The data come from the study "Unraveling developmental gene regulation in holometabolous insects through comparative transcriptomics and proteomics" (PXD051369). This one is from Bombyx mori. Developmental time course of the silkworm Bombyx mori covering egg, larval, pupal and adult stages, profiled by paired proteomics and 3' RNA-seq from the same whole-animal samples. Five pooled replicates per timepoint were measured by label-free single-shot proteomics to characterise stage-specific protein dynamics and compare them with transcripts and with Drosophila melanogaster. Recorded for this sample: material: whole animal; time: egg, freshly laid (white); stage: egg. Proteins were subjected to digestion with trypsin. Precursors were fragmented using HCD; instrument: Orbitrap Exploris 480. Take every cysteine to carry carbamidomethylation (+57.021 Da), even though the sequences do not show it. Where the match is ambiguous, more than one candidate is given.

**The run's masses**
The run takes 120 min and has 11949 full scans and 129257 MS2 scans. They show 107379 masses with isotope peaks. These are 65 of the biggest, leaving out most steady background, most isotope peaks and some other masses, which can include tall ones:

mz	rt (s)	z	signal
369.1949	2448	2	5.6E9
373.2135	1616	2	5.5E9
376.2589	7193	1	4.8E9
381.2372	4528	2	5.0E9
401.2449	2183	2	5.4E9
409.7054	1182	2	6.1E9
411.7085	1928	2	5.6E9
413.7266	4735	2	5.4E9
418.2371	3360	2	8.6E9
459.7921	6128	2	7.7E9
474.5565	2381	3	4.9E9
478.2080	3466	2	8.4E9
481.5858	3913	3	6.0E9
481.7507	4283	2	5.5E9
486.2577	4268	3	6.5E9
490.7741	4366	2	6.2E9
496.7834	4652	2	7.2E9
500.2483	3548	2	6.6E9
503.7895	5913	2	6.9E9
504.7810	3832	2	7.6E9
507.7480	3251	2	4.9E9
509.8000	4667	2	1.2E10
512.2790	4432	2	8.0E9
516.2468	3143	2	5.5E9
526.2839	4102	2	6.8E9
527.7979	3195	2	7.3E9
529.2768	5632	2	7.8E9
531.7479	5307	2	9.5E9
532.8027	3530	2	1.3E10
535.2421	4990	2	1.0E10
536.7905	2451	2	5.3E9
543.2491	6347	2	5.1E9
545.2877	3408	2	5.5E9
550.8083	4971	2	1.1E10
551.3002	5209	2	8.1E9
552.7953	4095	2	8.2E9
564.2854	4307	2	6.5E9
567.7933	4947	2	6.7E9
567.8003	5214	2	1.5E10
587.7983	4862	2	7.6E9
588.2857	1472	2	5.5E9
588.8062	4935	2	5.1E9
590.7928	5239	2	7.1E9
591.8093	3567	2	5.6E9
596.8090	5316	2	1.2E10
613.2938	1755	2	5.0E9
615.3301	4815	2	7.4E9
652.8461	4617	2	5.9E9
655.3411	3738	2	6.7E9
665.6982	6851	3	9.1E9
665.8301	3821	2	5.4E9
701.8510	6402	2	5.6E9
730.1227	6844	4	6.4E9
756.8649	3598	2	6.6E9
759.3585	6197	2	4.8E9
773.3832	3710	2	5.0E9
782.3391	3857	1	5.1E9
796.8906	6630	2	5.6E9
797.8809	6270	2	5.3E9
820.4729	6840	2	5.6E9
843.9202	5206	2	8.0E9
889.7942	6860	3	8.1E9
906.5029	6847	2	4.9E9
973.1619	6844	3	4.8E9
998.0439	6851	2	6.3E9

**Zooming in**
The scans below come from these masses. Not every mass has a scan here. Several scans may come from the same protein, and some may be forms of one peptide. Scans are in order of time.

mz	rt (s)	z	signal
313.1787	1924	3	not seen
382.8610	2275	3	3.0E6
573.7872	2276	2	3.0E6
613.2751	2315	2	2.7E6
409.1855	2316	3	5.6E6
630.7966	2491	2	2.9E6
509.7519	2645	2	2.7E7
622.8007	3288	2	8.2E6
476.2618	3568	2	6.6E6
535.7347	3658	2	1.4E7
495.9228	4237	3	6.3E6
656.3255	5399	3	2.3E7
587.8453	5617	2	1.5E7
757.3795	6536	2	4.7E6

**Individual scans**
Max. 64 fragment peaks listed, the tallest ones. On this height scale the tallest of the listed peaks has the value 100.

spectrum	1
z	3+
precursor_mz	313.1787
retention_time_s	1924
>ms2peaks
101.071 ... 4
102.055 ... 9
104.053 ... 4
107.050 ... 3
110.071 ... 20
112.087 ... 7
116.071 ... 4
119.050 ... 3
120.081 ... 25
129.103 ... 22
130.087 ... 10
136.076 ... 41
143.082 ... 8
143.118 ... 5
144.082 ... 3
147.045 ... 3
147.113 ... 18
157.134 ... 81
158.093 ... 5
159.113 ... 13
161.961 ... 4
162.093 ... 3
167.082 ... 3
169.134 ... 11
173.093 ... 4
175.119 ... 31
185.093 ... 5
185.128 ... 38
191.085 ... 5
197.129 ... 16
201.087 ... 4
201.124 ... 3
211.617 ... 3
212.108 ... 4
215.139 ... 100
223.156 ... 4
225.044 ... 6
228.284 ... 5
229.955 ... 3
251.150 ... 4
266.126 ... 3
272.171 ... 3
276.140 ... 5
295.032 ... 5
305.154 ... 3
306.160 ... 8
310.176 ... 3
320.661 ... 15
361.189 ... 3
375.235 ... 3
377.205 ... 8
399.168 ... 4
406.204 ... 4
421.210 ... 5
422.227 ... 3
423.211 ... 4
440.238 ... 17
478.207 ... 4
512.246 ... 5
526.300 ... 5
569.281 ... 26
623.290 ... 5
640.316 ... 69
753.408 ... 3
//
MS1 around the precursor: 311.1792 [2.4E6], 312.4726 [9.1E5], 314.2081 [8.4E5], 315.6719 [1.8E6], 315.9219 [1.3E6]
Interpreted peaks:
m/z 175.119: y1+
m/z 440.238: y3+
m/z 569.281: y4+
m/z 640.316: y5+
m/z 320.661: y5++
m/z 753.408: y6+
m/z 377.205: y6++
m/z 185.128: b2+
m/z 158.093: y1-NH3+
m/z 422.227: y3-H2O+
m/z 423.211: y3-NH3+
m/z 212.108: y3-NH3++
m/z 276.140: y4-H2O++
m/z 623.290: y5-NH3+
m/z 157.134: a2+
m/z 173.093: int. AE-CO
m/z 201.087: int. AE
m/z 266.126: int. QH
m/z 101.071: imm Q
m/z 102.055: imm E
m/z 110.071: imm H
m/z 112.087: imm R-NH3
ID: LALAEQHR
Probability: 99%
Protein: Nucleoporin Nup133/Nup155-like N-terminal domain-containing protein (A0A8R2R3M0)

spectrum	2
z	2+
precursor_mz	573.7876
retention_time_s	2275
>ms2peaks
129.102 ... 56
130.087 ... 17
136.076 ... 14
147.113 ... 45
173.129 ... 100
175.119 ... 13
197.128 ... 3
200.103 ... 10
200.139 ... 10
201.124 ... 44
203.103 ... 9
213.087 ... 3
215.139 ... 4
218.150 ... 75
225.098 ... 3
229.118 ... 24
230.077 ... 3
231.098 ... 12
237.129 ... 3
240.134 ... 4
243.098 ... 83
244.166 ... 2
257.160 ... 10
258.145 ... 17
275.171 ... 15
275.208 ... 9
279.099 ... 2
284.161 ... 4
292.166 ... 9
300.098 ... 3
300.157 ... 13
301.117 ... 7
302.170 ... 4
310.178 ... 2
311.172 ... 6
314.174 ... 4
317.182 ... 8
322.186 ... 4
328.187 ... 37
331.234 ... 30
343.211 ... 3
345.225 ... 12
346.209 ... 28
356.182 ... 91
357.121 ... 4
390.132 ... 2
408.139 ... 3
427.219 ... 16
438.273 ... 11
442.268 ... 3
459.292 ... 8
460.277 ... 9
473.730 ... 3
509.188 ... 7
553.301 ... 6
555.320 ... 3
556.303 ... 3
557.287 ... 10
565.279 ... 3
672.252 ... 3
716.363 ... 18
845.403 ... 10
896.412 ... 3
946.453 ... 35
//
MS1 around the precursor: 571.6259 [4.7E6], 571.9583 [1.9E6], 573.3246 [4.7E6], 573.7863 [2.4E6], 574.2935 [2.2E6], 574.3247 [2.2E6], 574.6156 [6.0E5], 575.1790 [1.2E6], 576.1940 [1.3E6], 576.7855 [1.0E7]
Interpreted peaks:
m/z 147.113: y1+
m/z 275.208: y2+
m/z 438.273: y3+
m/z 553.301: y4+
m/z 716.363: y5+
m/z 845.403: y6+
m/z 946.453: y7+
m/z 473.730: y7++
m/z 201.124: b2+
m/z 302.170: b3+
m/z 129.102: y1-H2O+
m/z 130.087: y1-NH3+
m/z 284.161: b3-H2O+
m/z 173.129: a2+
m/z 565.279: p-NH3++
m/z 390.132: int. EYD-H2O
m/z 408.139: int. EYD
m/z 509.188: int. TEYD
m/z 136.076: imm Y
ID: SLTEYDYKK
Probability: 99%
Protein: Nucleoporin Nup133/Nup155-like N-terminal domain-containing protein (A0A8R2R3M0)

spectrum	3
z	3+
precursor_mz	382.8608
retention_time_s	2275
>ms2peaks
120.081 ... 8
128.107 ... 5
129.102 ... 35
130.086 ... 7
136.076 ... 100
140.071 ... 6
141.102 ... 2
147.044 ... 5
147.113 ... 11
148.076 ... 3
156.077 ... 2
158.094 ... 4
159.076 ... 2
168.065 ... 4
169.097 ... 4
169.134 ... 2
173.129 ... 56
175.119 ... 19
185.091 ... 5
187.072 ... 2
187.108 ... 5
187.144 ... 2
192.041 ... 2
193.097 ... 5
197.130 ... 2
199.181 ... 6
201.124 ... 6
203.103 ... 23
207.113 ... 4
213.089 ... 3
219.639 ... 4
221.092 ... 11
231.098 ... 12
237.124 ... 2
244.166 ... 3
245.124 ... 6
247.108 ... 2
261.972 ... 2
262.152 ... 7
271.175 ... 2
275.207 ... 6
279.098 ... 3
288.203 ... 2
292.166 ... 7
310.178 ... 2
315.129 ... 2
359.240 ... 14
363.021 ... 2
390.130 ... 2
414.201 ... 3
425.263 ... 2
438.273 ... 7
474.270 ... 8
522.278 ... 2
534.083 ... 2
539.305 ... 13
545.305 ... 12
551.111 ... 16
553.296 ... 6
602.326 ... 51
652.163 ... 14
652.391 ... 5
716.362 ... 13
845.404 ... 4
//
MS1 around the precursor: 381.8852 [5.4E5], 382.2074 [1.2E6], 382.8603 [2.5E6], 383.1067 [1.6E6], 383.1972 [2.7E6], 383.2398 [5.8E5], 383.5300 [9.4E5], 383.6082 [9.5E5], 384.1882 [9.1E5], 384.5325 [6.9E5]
The same neutral mass as scan 2, at another charge and at about the same time. Shared peaks include that scan's b2+, y1+, y2+, y3+, y4+, y5+ and y6+.
Interpreted peaks:
m/z 147.113: y1+
m/z 275.207: y2+
m/z 438.273: y3+
m/z 219.639: y3++
m/z 553.296: y4+
m/z 716.362: y5+
m/z 845.404: y6+
m/z 201.124: b2+
m/z 129.102: y1-H2O+
m/z 130.086: y1-NH3+
m/z 414.201: y6-H2O++
m/z 173.129: a2+
m/z 136.076: imm Y
ID: SLTEYDYKK
Probability: 99%
Protein: Nucleoporin Nup133/Nup155-like N-terminal domain-containing protein (A0A8R2R3M0)

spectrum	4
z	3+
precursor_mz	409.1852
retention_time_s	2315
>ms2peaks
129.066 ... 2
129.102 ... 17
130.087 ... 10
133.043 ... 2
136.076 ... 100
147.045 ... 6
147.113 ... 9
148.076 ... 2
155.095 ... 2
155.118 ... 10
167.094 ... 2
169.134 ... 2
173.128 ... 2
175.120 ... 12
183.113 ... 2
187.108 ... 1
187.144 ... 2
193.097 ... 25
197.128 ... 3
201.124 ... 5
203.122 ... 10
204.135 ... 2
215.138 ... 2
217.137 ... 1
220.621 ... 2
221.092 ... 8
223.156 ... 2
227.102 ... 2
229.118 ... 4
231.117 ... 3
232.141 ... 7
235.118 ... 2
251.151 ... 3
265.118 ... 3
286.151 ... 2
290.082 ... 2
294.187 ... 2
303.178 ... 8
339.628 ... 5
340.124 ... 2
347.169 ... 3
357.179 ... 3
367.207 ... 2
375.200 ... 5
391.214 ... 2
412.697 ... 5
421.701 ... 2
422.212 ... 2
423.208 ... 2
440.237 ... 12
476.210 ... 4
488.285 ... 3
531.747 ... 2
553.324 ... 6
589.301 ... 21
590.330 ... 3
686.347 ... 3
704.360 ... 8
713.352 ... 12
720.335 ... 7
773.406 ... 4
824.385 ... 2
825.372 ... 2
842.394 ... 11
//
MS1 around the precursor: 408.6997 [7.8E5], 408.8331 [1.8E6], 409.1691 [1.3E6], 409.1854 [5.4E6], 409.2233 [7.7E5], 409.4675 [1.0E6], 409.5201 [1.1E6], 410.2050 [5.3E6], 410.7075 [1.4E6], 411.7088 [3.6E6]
Interpreted peaks:
m/z 175.120: y1+
m/z 303.178: y2+
m/z 440.237: y3+
m/z 220.621: y3++
m/z 553.324: y4+
m/z 713.352: y5+
m/z 357.179: y5++
m/z 842.394: y6+
m/z 421.701: y6++
m/z 531.747: y8++
m/z 221.092: b2+
m/z 286.151: y2-NH3+
m/z 423.208: y3-NH3+
m/z 824.385: y6-H2O+
m/z 825.372: y6-NH3+
m/z 412.697: y6-H2O++
m/z 193.097: a2+
m/z 223.156: int. LH-CO
m/z 251.151: int. LH
m/z 290.082: int. EC
m/z 133.043: imm C(cam)
m/z 136.076: imm Y
ID: YGYECLHQR
Probability: 99%
Protein: Nucleoporin Nup133/Nup155-like N-terminal domain-containing protein (A0A8R2R3M0)

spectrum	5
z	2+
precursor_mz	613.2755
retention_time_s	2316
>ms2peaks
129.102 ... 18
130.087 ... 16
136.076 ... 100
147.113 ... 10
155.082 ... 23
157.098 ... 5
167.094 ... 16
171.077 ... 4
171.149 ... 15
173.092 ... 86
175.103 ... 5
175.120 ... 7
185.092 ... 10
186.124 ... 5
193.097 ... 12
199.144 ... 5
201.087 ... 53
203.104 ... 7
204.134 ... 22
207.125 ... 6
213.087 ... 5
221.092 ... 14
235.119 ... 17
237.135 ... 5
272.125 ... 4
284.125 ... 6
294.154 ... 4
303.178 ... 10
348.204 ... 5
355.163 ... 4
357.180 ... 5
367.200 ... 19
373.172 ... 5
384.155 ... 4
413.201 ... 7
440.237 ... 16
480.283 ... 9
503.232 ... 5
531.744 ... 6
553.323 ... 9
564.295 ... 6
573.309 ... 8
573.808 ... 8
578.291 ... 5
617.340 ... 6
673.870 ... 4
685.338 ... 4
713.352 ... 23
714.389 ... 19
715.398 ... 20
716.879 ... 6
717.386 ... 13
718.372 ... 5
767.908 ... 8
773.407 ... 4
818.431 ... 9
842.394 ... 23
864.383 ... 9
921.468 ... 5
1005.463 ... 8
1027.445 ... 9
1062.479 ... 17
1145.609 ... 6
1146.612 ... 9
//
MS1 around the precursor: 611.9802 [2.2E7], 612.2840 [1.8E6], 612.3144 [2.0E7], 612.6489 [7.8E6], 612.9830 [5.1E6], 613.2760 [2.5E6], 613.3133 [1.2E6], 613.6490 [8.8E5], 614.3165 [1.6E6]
Same neutral mass as scan 4, in a different charge state and at about the same time. Recurring here: scan 4's y1+, y2+, y3+, y4+, y5+, y5++, y6+ and y8++.
Interpreted peaks:
m/z 175.120: y1+
m/z 303.178: y2+
m/z 440.237: y3+
m/z 553.323: y4+
m/z 713.352: y5+
m/z 357.180: y5++
m/z 842.394: y6+
m/z 1005.463: y7+
m/z 503.232: y7++
m/z 1062.479: y8+
m/z 531.744: y8++
m/z 221.092: b2+
m/z 384.155: b3+
m/z 193.097: a2+
m/z 136.076: imm Y
ID: YGYECLHQR
Probability: 99%
Protein: Nucleoporin Nup133/Nup155-like N-terminal domain-containing protein (A0A8R2R3M0)

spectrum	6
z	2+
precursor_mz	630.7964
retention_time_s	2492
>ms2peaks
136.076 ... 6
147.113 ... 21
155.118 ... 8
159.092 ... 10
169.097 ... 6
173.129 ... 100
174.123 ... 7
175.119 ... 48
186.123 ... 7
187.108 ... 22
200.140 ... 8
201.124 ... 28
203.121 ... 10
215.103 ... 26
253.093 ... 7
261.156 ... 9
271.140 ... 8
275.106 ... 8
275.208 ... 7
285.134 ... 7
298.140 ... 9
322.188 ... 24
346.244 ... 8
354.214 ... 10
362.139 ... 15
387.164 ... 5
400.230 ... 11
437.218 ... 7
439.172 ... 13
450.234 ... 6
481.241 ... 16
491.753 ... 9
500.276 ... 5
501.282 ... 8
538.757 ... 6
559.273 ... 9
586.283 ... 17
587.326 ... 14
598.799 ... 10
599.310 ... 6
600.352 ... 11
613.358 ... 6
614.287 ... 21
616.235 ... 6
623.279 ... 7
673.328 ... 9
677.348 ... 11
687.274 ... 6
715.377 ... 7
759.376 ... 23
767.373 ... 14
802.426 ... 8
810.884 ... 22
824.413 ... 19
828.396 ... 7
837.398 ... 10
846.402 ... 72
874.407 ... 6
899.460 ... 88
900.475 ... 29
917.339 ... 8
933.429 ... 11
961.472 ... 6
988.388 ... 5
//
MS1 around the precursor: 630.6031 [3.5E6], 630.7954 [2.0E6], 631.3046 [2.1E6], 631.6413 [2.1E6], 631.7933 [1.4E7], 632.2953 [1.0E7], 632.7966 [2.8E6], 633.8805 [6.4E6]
Interpreted peaks:
m/z 175.119: y1+
m/z 400.230: y3+
m/z 501.282: y4+
m/z 600.352: y5+
m/z 715.377: y6+
m/z 899.460: y8+
m/z 450.234: y8++
m/z 215.103: b2+
m/z 362.139: b3+
m/z 298.140: b3-CH4SO+
m/z 187.108: a2+
m/z 598.799: p-CH4SO++
ID: DVM(ox)PSDVTPQR
Probability: 99%
Protein: Nucleoporin Nup133/Nup155-like N-terminal domain-containing protein (A0A8R2R3M0)

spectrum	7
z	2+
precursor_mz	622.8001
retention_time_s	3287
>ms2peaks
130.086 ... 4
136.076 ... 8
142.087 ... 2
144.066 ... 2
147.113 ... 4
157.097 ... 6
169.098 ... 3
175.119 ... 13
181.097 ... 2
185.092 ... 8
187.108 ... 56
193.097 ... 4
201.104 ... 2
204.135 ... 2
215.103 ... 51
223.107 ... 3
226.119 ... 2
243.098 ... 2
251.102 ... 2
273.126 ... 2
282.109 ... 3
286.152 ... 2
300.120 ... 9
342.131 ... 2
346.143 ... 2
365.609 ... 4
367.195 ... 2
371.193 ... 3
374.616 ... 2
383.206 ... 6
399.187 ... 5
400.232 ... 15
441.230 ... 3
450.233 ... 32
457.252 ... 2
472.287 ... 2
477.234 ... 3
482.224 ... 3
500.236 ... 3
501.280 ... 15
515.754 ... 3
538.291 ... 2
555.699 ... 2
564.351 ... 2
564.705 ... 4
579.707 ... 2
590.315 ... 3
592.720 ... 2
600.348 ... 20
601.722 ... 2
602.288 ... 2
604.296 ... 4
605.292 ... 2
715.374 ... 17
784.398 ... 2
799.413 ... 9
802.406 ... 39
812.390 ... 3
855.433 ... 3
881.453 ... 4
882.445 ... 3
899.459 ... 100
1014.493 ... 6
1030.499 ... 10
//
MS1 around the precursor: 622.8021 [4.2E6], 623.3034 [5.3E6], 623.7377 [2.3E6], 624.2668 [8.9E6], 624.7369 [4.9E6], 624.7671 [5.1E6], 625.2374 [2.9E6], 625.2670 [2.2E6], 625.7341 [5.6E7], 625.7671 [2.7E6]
Relative to scan 6, this peptide measures about 15.99 Da lighter. Shared peaks include scan 6's b2+, y1+, y3+, y4+, y5+, y6+, y8+ and y8++. Shifted by that mass: that scan's b3+ to 346.143.
Interpreted peaks:
m/z 175.119: y1+
m/z 400.232: y3+
m/z 501.280: y4+
m/z 600.348: y5+
m/z 715.374: y6+
m/z 802.406: y7+
m/z 899.459: y8+
m/z 450.233: y8++
m/z 1030.499: y9+
m/z 515.754: y9++
m/z 215.103: b2+
m/z 346.143: b3+
m/z 286.152: y2-NH3+
m/z 383.206: y3-NH3+
m/z 784.398: y7-H2O+
m/z 881.453: y8-H2O+
m/z 441.230: y8-H2O++
m/z 187.108: a2+
m/z 157.097: int. PS-CO
m/z 185.092: int. PS
m/z 226.119: int. PQ
m/z 282.109: int. PSD-H2O
m/z 300.120: int. PSD
m/z 399.187: int. PSDV
m/z 500.236: int. PSDVT
ID: DVMPSDVTPQR
Probability: 99%
Protein: Nucleoporin Nup133/Nup155-like N-terminal domain-containing protein (A0A8R2R3M0)

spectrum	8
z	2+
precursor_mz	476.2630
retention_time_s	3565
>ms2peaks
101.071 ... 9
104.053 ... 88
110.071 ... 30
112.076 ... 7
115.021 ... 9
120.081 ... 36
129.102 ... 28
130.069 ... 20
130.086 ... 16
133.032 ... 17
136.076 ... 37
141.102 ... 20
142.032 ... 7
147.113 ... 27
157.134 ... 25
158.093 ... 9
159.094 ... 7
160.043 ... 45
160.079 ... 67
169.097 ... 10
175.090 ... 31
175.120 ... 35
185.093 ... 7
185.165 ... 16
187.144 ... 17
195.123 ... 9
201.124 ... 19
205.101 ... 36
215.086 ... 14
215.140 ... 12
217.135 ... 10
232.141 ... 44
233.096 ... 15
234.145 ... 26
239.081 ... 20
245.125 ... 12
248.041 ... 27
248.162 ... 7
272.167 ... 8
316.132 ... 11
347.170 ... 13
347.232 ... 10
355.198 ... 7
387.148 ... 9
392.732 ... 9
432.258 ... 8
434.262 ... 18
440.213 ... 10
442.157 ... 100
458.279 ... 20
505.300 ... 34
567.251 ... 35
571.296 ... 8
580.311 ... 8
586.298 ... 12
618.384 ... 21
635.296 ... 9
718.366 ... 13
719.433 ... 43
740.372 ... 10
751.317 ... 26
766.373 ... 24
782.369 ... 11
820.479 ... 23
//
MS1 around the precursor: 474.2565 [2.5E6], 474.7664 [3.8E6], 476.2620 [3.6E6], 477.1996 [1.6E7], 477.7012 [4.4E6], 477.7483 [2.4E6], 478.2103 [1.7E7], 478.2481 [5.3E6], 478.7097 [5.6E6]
Interpreted peaks:
m/z 147.113: y1+
m/z 234.145: y2+
m/z 347.232: y3+
m/z 434.262: y4+
m/z 505.300: y5+
m/z 618.384: y6+
m/z 719.433: y7+
m/z 820.479: y8+
m/z 233.096: b2+
m/z 129.102: y1-H2O+
m/z 130.086: y1-NH3+
m/z 215.086: b2-H2O+
m/z 316.132: b3-H2O+
m/z 205.101: a2+
m/z 104.053: imm M
ID: MTTLASLSK
Probability: 99%
Protein: Nucleoporin Nup133/Nup155-like N-terminal domain-containing protein (A0A8R2R3M0)

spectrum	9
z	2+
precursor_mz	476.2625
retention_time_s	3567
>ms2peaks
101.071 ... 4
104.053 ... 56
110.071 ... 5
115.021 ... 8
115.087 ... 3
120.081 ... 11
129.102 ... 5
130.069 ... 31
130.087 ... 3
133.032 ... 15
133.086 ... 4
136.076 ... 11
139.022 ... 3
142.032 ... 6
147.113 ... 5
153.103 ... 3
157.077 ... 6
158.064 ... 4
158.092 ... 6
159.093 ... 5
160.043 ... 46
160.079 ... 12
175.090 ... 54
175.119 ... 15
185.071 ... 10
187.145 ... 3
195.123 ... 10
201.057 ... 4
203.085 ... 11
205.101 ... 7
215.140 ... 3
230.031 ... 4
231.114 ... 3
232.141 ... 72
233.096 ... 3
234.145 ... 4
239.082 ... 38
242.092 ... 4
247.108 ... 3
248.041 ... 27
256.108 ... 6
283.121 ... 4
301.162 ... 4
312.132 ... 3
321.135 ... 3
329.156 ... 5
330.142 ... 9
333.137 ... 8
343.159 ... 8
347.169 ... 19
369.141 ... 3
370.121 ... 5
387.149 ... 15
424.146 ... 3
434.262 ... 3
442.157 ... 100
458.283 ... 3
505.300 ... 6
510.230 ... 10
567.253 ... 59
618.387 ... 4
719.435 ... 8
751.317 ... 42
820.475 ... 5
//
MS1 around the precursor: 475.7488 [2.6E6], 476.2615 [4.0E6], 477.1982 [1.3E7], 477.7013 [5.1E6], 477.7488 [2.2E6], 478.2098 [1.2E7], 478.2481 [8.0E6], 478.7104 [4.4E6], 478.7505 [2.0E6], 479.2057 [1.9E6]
Same precursor as scan 8 and at about the same time. The peaks in common include scan 8's b2+, y1+, y2+, y4+, y5+, y6+, y7+ and y8+.
Interpreted peaks:
m/z 147.113: y1+
m/z 234.145: y2+
m/z 434.262: y4+
m/z 505.300: y5+
m/z 618.387: y6+
m/z 719.435: y7+
m/z 820.475: y8+
m/z 233.096: b2+
m/z 129.102: y1-H2O+
m/z 130.087: y1-NH3+
m/z 205.101: a2+
m/z 104.053: imm M
ID: MTTLASLSK
Probability: 90%
Protein: Nucleoporin Nup133/Nup155-like N-terminal domain-containing protein (A0A8R2R3M0)

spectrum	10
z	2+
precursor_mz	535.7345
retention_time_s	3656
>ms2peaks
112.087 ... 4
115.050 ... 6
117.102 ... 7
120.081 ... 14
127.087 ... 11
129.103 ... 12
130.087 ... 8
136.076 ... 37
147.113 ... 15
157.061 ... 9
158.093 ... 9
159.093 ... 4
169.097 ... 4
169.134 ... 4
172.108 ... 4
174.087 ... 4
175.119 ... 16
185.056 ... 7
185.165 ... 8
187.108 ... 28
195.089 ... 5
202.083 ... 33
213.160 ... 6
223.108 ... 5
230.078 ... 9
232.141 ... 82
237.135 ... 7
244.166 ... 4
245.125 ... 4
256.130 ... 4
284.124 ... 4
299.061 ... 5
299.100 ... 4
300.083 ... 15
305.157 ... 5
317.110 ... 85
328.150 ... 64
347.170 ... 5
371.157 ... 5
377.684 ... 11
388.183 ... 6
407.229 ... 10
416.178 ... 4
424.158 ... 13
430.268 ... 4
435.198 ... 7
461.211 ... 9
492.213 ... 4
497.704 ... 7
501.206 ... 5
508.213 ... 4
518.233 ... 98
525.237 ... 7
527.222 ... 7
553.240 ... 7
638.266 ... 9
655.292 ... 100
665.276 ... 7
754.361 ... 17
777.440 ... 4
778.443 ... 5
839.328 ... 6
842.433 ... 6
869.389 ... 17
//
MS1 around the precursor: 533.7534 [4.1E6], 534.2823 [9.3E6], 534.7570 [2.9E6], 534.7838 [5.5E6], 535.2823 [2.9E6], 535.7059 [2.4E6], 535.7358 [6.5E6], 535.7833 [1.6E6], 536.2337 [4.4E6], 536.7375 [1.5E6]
Interpreted peaks: nothing assigned
ID: not identified

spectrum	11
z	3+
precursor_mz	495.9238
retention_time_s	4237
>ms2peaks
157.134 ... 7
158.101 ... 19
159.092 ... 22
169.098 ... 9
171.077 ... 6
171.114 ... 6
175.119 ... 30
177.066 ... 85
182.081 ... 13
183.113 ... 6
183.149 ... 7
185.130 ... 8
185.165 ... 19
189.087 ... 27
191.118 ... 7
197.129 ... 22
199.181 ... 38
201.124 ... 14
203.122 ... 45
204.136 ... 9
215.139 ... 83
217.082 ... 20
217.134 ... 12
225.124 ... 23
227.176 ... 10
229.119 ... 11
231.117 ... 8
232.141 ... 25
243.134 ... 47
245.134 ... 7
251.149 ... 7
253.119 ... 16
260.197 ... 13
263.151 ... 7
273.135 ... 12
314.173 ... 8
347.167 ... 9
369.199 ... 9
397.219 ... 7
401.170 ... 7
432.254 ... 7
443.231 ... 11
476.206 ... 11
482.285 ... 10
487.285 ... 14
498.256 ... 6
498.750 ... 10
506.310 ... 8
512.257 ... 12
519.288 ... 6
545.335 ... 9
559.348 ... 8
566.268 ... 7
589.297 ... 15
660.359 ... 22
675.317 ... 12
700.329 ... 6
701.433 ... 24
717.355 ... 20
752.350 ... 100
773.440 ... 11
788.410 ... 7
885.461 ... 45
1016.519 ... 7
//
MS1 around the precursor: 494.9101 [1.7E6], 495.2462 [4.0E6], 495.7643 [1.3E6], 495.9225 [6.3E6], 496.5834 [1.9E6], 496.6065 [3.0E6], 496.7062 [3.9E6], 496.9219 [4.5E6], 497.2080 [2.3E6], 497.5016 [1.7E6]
Interpreted peaks:
m/z 175.119: y1+
m/z 512.257: y4+
m/z 675.317: y5+
m/z 788.410: y6+
m/z 885.461: y7+
m/z 443.231: y7++
m/z 231.117: b2+
m/z 498.256: y8-H2O++
m/z 498.750: y8-NH3++
m/z 203.122: a2+
ID: MVEIQPLYHAER
Probability: 99%
Protein: Venom dipeptidyl peptidase 4 (A0A8R2AMY6)

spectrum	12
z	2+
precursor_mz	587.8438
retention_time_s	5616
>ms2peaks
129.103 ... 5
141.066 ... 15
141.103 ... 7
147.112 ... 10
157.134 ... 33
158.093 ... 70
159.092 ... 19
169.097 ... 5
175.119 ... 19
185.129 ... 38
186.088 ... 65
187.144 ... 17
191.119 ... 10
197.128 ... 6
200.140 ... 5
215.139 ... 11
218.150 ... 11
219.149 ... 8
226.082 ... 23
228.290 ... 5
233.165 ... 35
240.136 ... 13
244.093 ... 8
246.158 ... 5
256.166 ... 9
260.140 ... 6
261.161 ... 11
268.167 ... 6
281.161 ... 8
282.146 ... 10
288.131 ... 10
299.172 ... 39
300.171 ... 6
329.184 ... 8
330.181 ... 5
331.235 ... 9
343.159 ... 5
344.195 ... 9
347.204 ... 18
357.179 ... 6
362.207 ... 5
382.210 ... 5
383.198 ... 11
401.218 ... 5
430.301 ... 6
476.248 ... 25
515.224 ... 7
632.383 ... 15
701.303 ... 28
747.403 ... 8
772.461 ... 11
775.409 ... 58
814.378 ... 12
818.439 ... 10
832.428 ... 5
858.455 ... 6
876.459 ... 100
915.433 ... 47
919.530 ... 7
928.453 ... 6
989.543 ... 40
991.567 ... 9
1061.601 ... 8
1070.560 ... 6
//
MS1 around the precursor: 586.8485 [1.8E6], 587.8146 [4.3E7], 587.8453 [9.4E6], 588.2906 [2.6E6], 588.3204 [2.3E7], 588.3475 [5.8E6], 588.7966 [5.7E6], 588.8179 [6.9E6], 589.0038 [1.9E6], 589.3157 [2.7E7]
Interpreted peaks:
m/z 147.112: y1+
m/z 218.150: y2+
m/z 331.235: y3+
m/z 430.301: y4+
m/z 772.461: y7+
m/z 919.530: y8+
m/z 1061.601: y10+
m/z 185.129: b2+
m/z 256.166: b3+
m/z 129.103: y1-H2O+
m/z 200.140: y2-H2O+
m/z 157.134: a2+
ID: LAAFNDIVLAK
Probability: 90%
Protein: Serine protease K12H4.7 (A0A8R2QY60)

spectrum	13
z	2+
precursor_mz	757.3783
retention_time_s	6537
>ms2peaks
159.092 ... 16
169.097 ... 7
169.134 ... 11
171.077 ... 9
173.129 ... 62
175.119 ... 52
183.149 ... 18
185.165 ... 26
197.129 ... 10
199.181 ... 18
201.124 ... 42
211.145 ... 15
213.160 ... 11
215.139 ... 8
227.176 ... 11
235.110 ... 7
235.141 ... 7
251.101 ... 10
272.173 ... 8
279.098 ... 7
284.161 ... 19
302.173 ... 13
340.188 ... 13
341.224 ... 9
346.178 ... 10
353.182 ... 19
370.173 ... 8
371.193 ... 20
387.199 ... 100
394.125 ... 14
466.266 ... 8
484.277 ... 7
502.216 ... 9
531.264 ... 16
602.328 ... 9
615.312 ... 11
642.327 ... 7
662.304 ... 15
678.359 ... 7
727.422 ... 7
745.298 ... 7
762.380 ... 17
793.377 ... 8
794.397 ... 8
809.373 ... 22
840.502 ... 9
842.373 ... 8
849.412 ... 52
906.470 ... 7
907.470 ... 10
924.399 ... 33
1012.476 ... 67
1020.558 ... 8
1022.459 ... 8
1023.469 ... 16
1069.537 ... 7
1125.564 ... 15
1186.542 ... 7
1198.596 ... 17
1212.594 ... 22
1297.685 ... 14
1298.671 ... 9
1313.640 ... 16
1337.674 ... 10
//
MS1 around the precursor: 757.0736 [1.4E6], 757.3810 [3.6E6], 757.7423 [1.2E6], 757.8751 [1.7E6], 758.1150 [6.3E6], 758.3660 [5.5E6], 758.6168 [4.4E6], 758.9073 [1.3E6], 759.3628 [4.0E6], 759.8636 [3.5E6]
Interpreted peaks:
m/z 175.119: y1+
m/z 387.199: y3+
m/z 615.312: y5+
m/z 762.380: y6+
m/z 849.412: y7+
m/z 1012.476: y8+
m/z 1125.564: y9+
m/z 1212.594: y10+
m/z 1313.640: y11+
m/z 201.124: b2+
m/z 302.173: b3+
m/z 370.173: y3-NH3+
m/z 284.161: b3-H2O+
m/z 371.193: b4-H2O+
m/z 484.277: b5-H2O+
m/z 173.129: a2+
m/z 197.129: int. LT-H2O
m/z 215.139: int. LT
m/z 235.110: int. SF
m/z 251.101: int. YS
ID: SLTSLYSFIDPDR
Probability: 99%
Protein: Venom dipeptidyl peptidase 4 (A0A8R2AMY6)
Apparently also in the isolation window: LLNIKNDEEEPLEASFYVDFMNNQR (4+, m/z 757.87): b2+ 227.176, y4+ 531.264, y5+ 662.304, y6+ 809.373, y7+ 924.399, y8+ 1023.469, b10+ 1198.596

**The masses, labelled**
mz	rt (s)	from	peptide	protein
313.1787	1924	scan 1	LALAEQHR	Nucleoporin Nup133/Nup155-like N-terminal domain-containing protein (A0A8R2R3M0)
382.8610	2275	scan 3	SLTEYDYKK	Nucleoporin Nup133/Nup155-like N-terminal domain-containing protein (A0A8R2R3M0)
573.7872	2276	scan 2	SLTEYDYKK	Nucleoporin Nup133/Nup155-like N-terminal domain-containing protein (A0A8R2R3M0)
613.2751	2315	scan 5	YGYECLHQR	Nucleoporin Nup133/Nup155-like N-terminal domain-containing protein (A0A8R2R3M0)
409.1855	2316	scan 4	YGYECLHQR	Nucleoporin Nup133/Nup155-like N-terminal domain-containing protein (A0A8R2R3M0)
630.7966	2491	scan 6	DVM(ox)PSDVTPQR	Nucleoporin Nup133/Nup155-like N-terminal domain-containing protein (A0A8R2R3M0)
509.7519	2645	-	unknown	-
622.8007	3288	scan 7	DVMPSDVTPQR	Nucleoporin Nup133/Nup155-like N-terminal domain-containing protein (A0A8R2R3M0)
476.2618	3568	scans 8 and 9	MTTLASLSK	Nucleoporin Nup133/Nup155-like N-terminal domain-containing protein (A0A8R2R3M0)
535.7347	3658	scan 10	unknown	-
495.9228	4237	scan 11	MVEIQPLYHAER	Venom dipeptidyl peptidase 4 (A0A8R2AMY6)
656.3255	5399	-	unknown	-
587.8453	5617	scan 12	LAAFNDIVLAK	Serine protease K12H4.7 (A0A8R2QY60)
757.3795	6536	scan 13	SLTSLYSFIDPDR	Venom dipeptidyl peptidase 4 (A0A8R2AMY6)

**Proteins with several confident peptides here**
- Scans 1, 2, 3, 4, 5, 6, 7, 8 and 9: 5 peptides of Nucleoporin Nup133/Nup155-like N-terminal domain-containing protein (A0A8R2R3M0). These scans cover residues 901-909, 931-938, 943-953, 971-979 and 1072-1080 of its 1090 residues.
- Scans 11 and 13: 2 peptides of Venom dipeptidyl peptidase 4 (A0A8R2AMY6). These scans cover residues 347-358 and 589-601 of its 740 residues.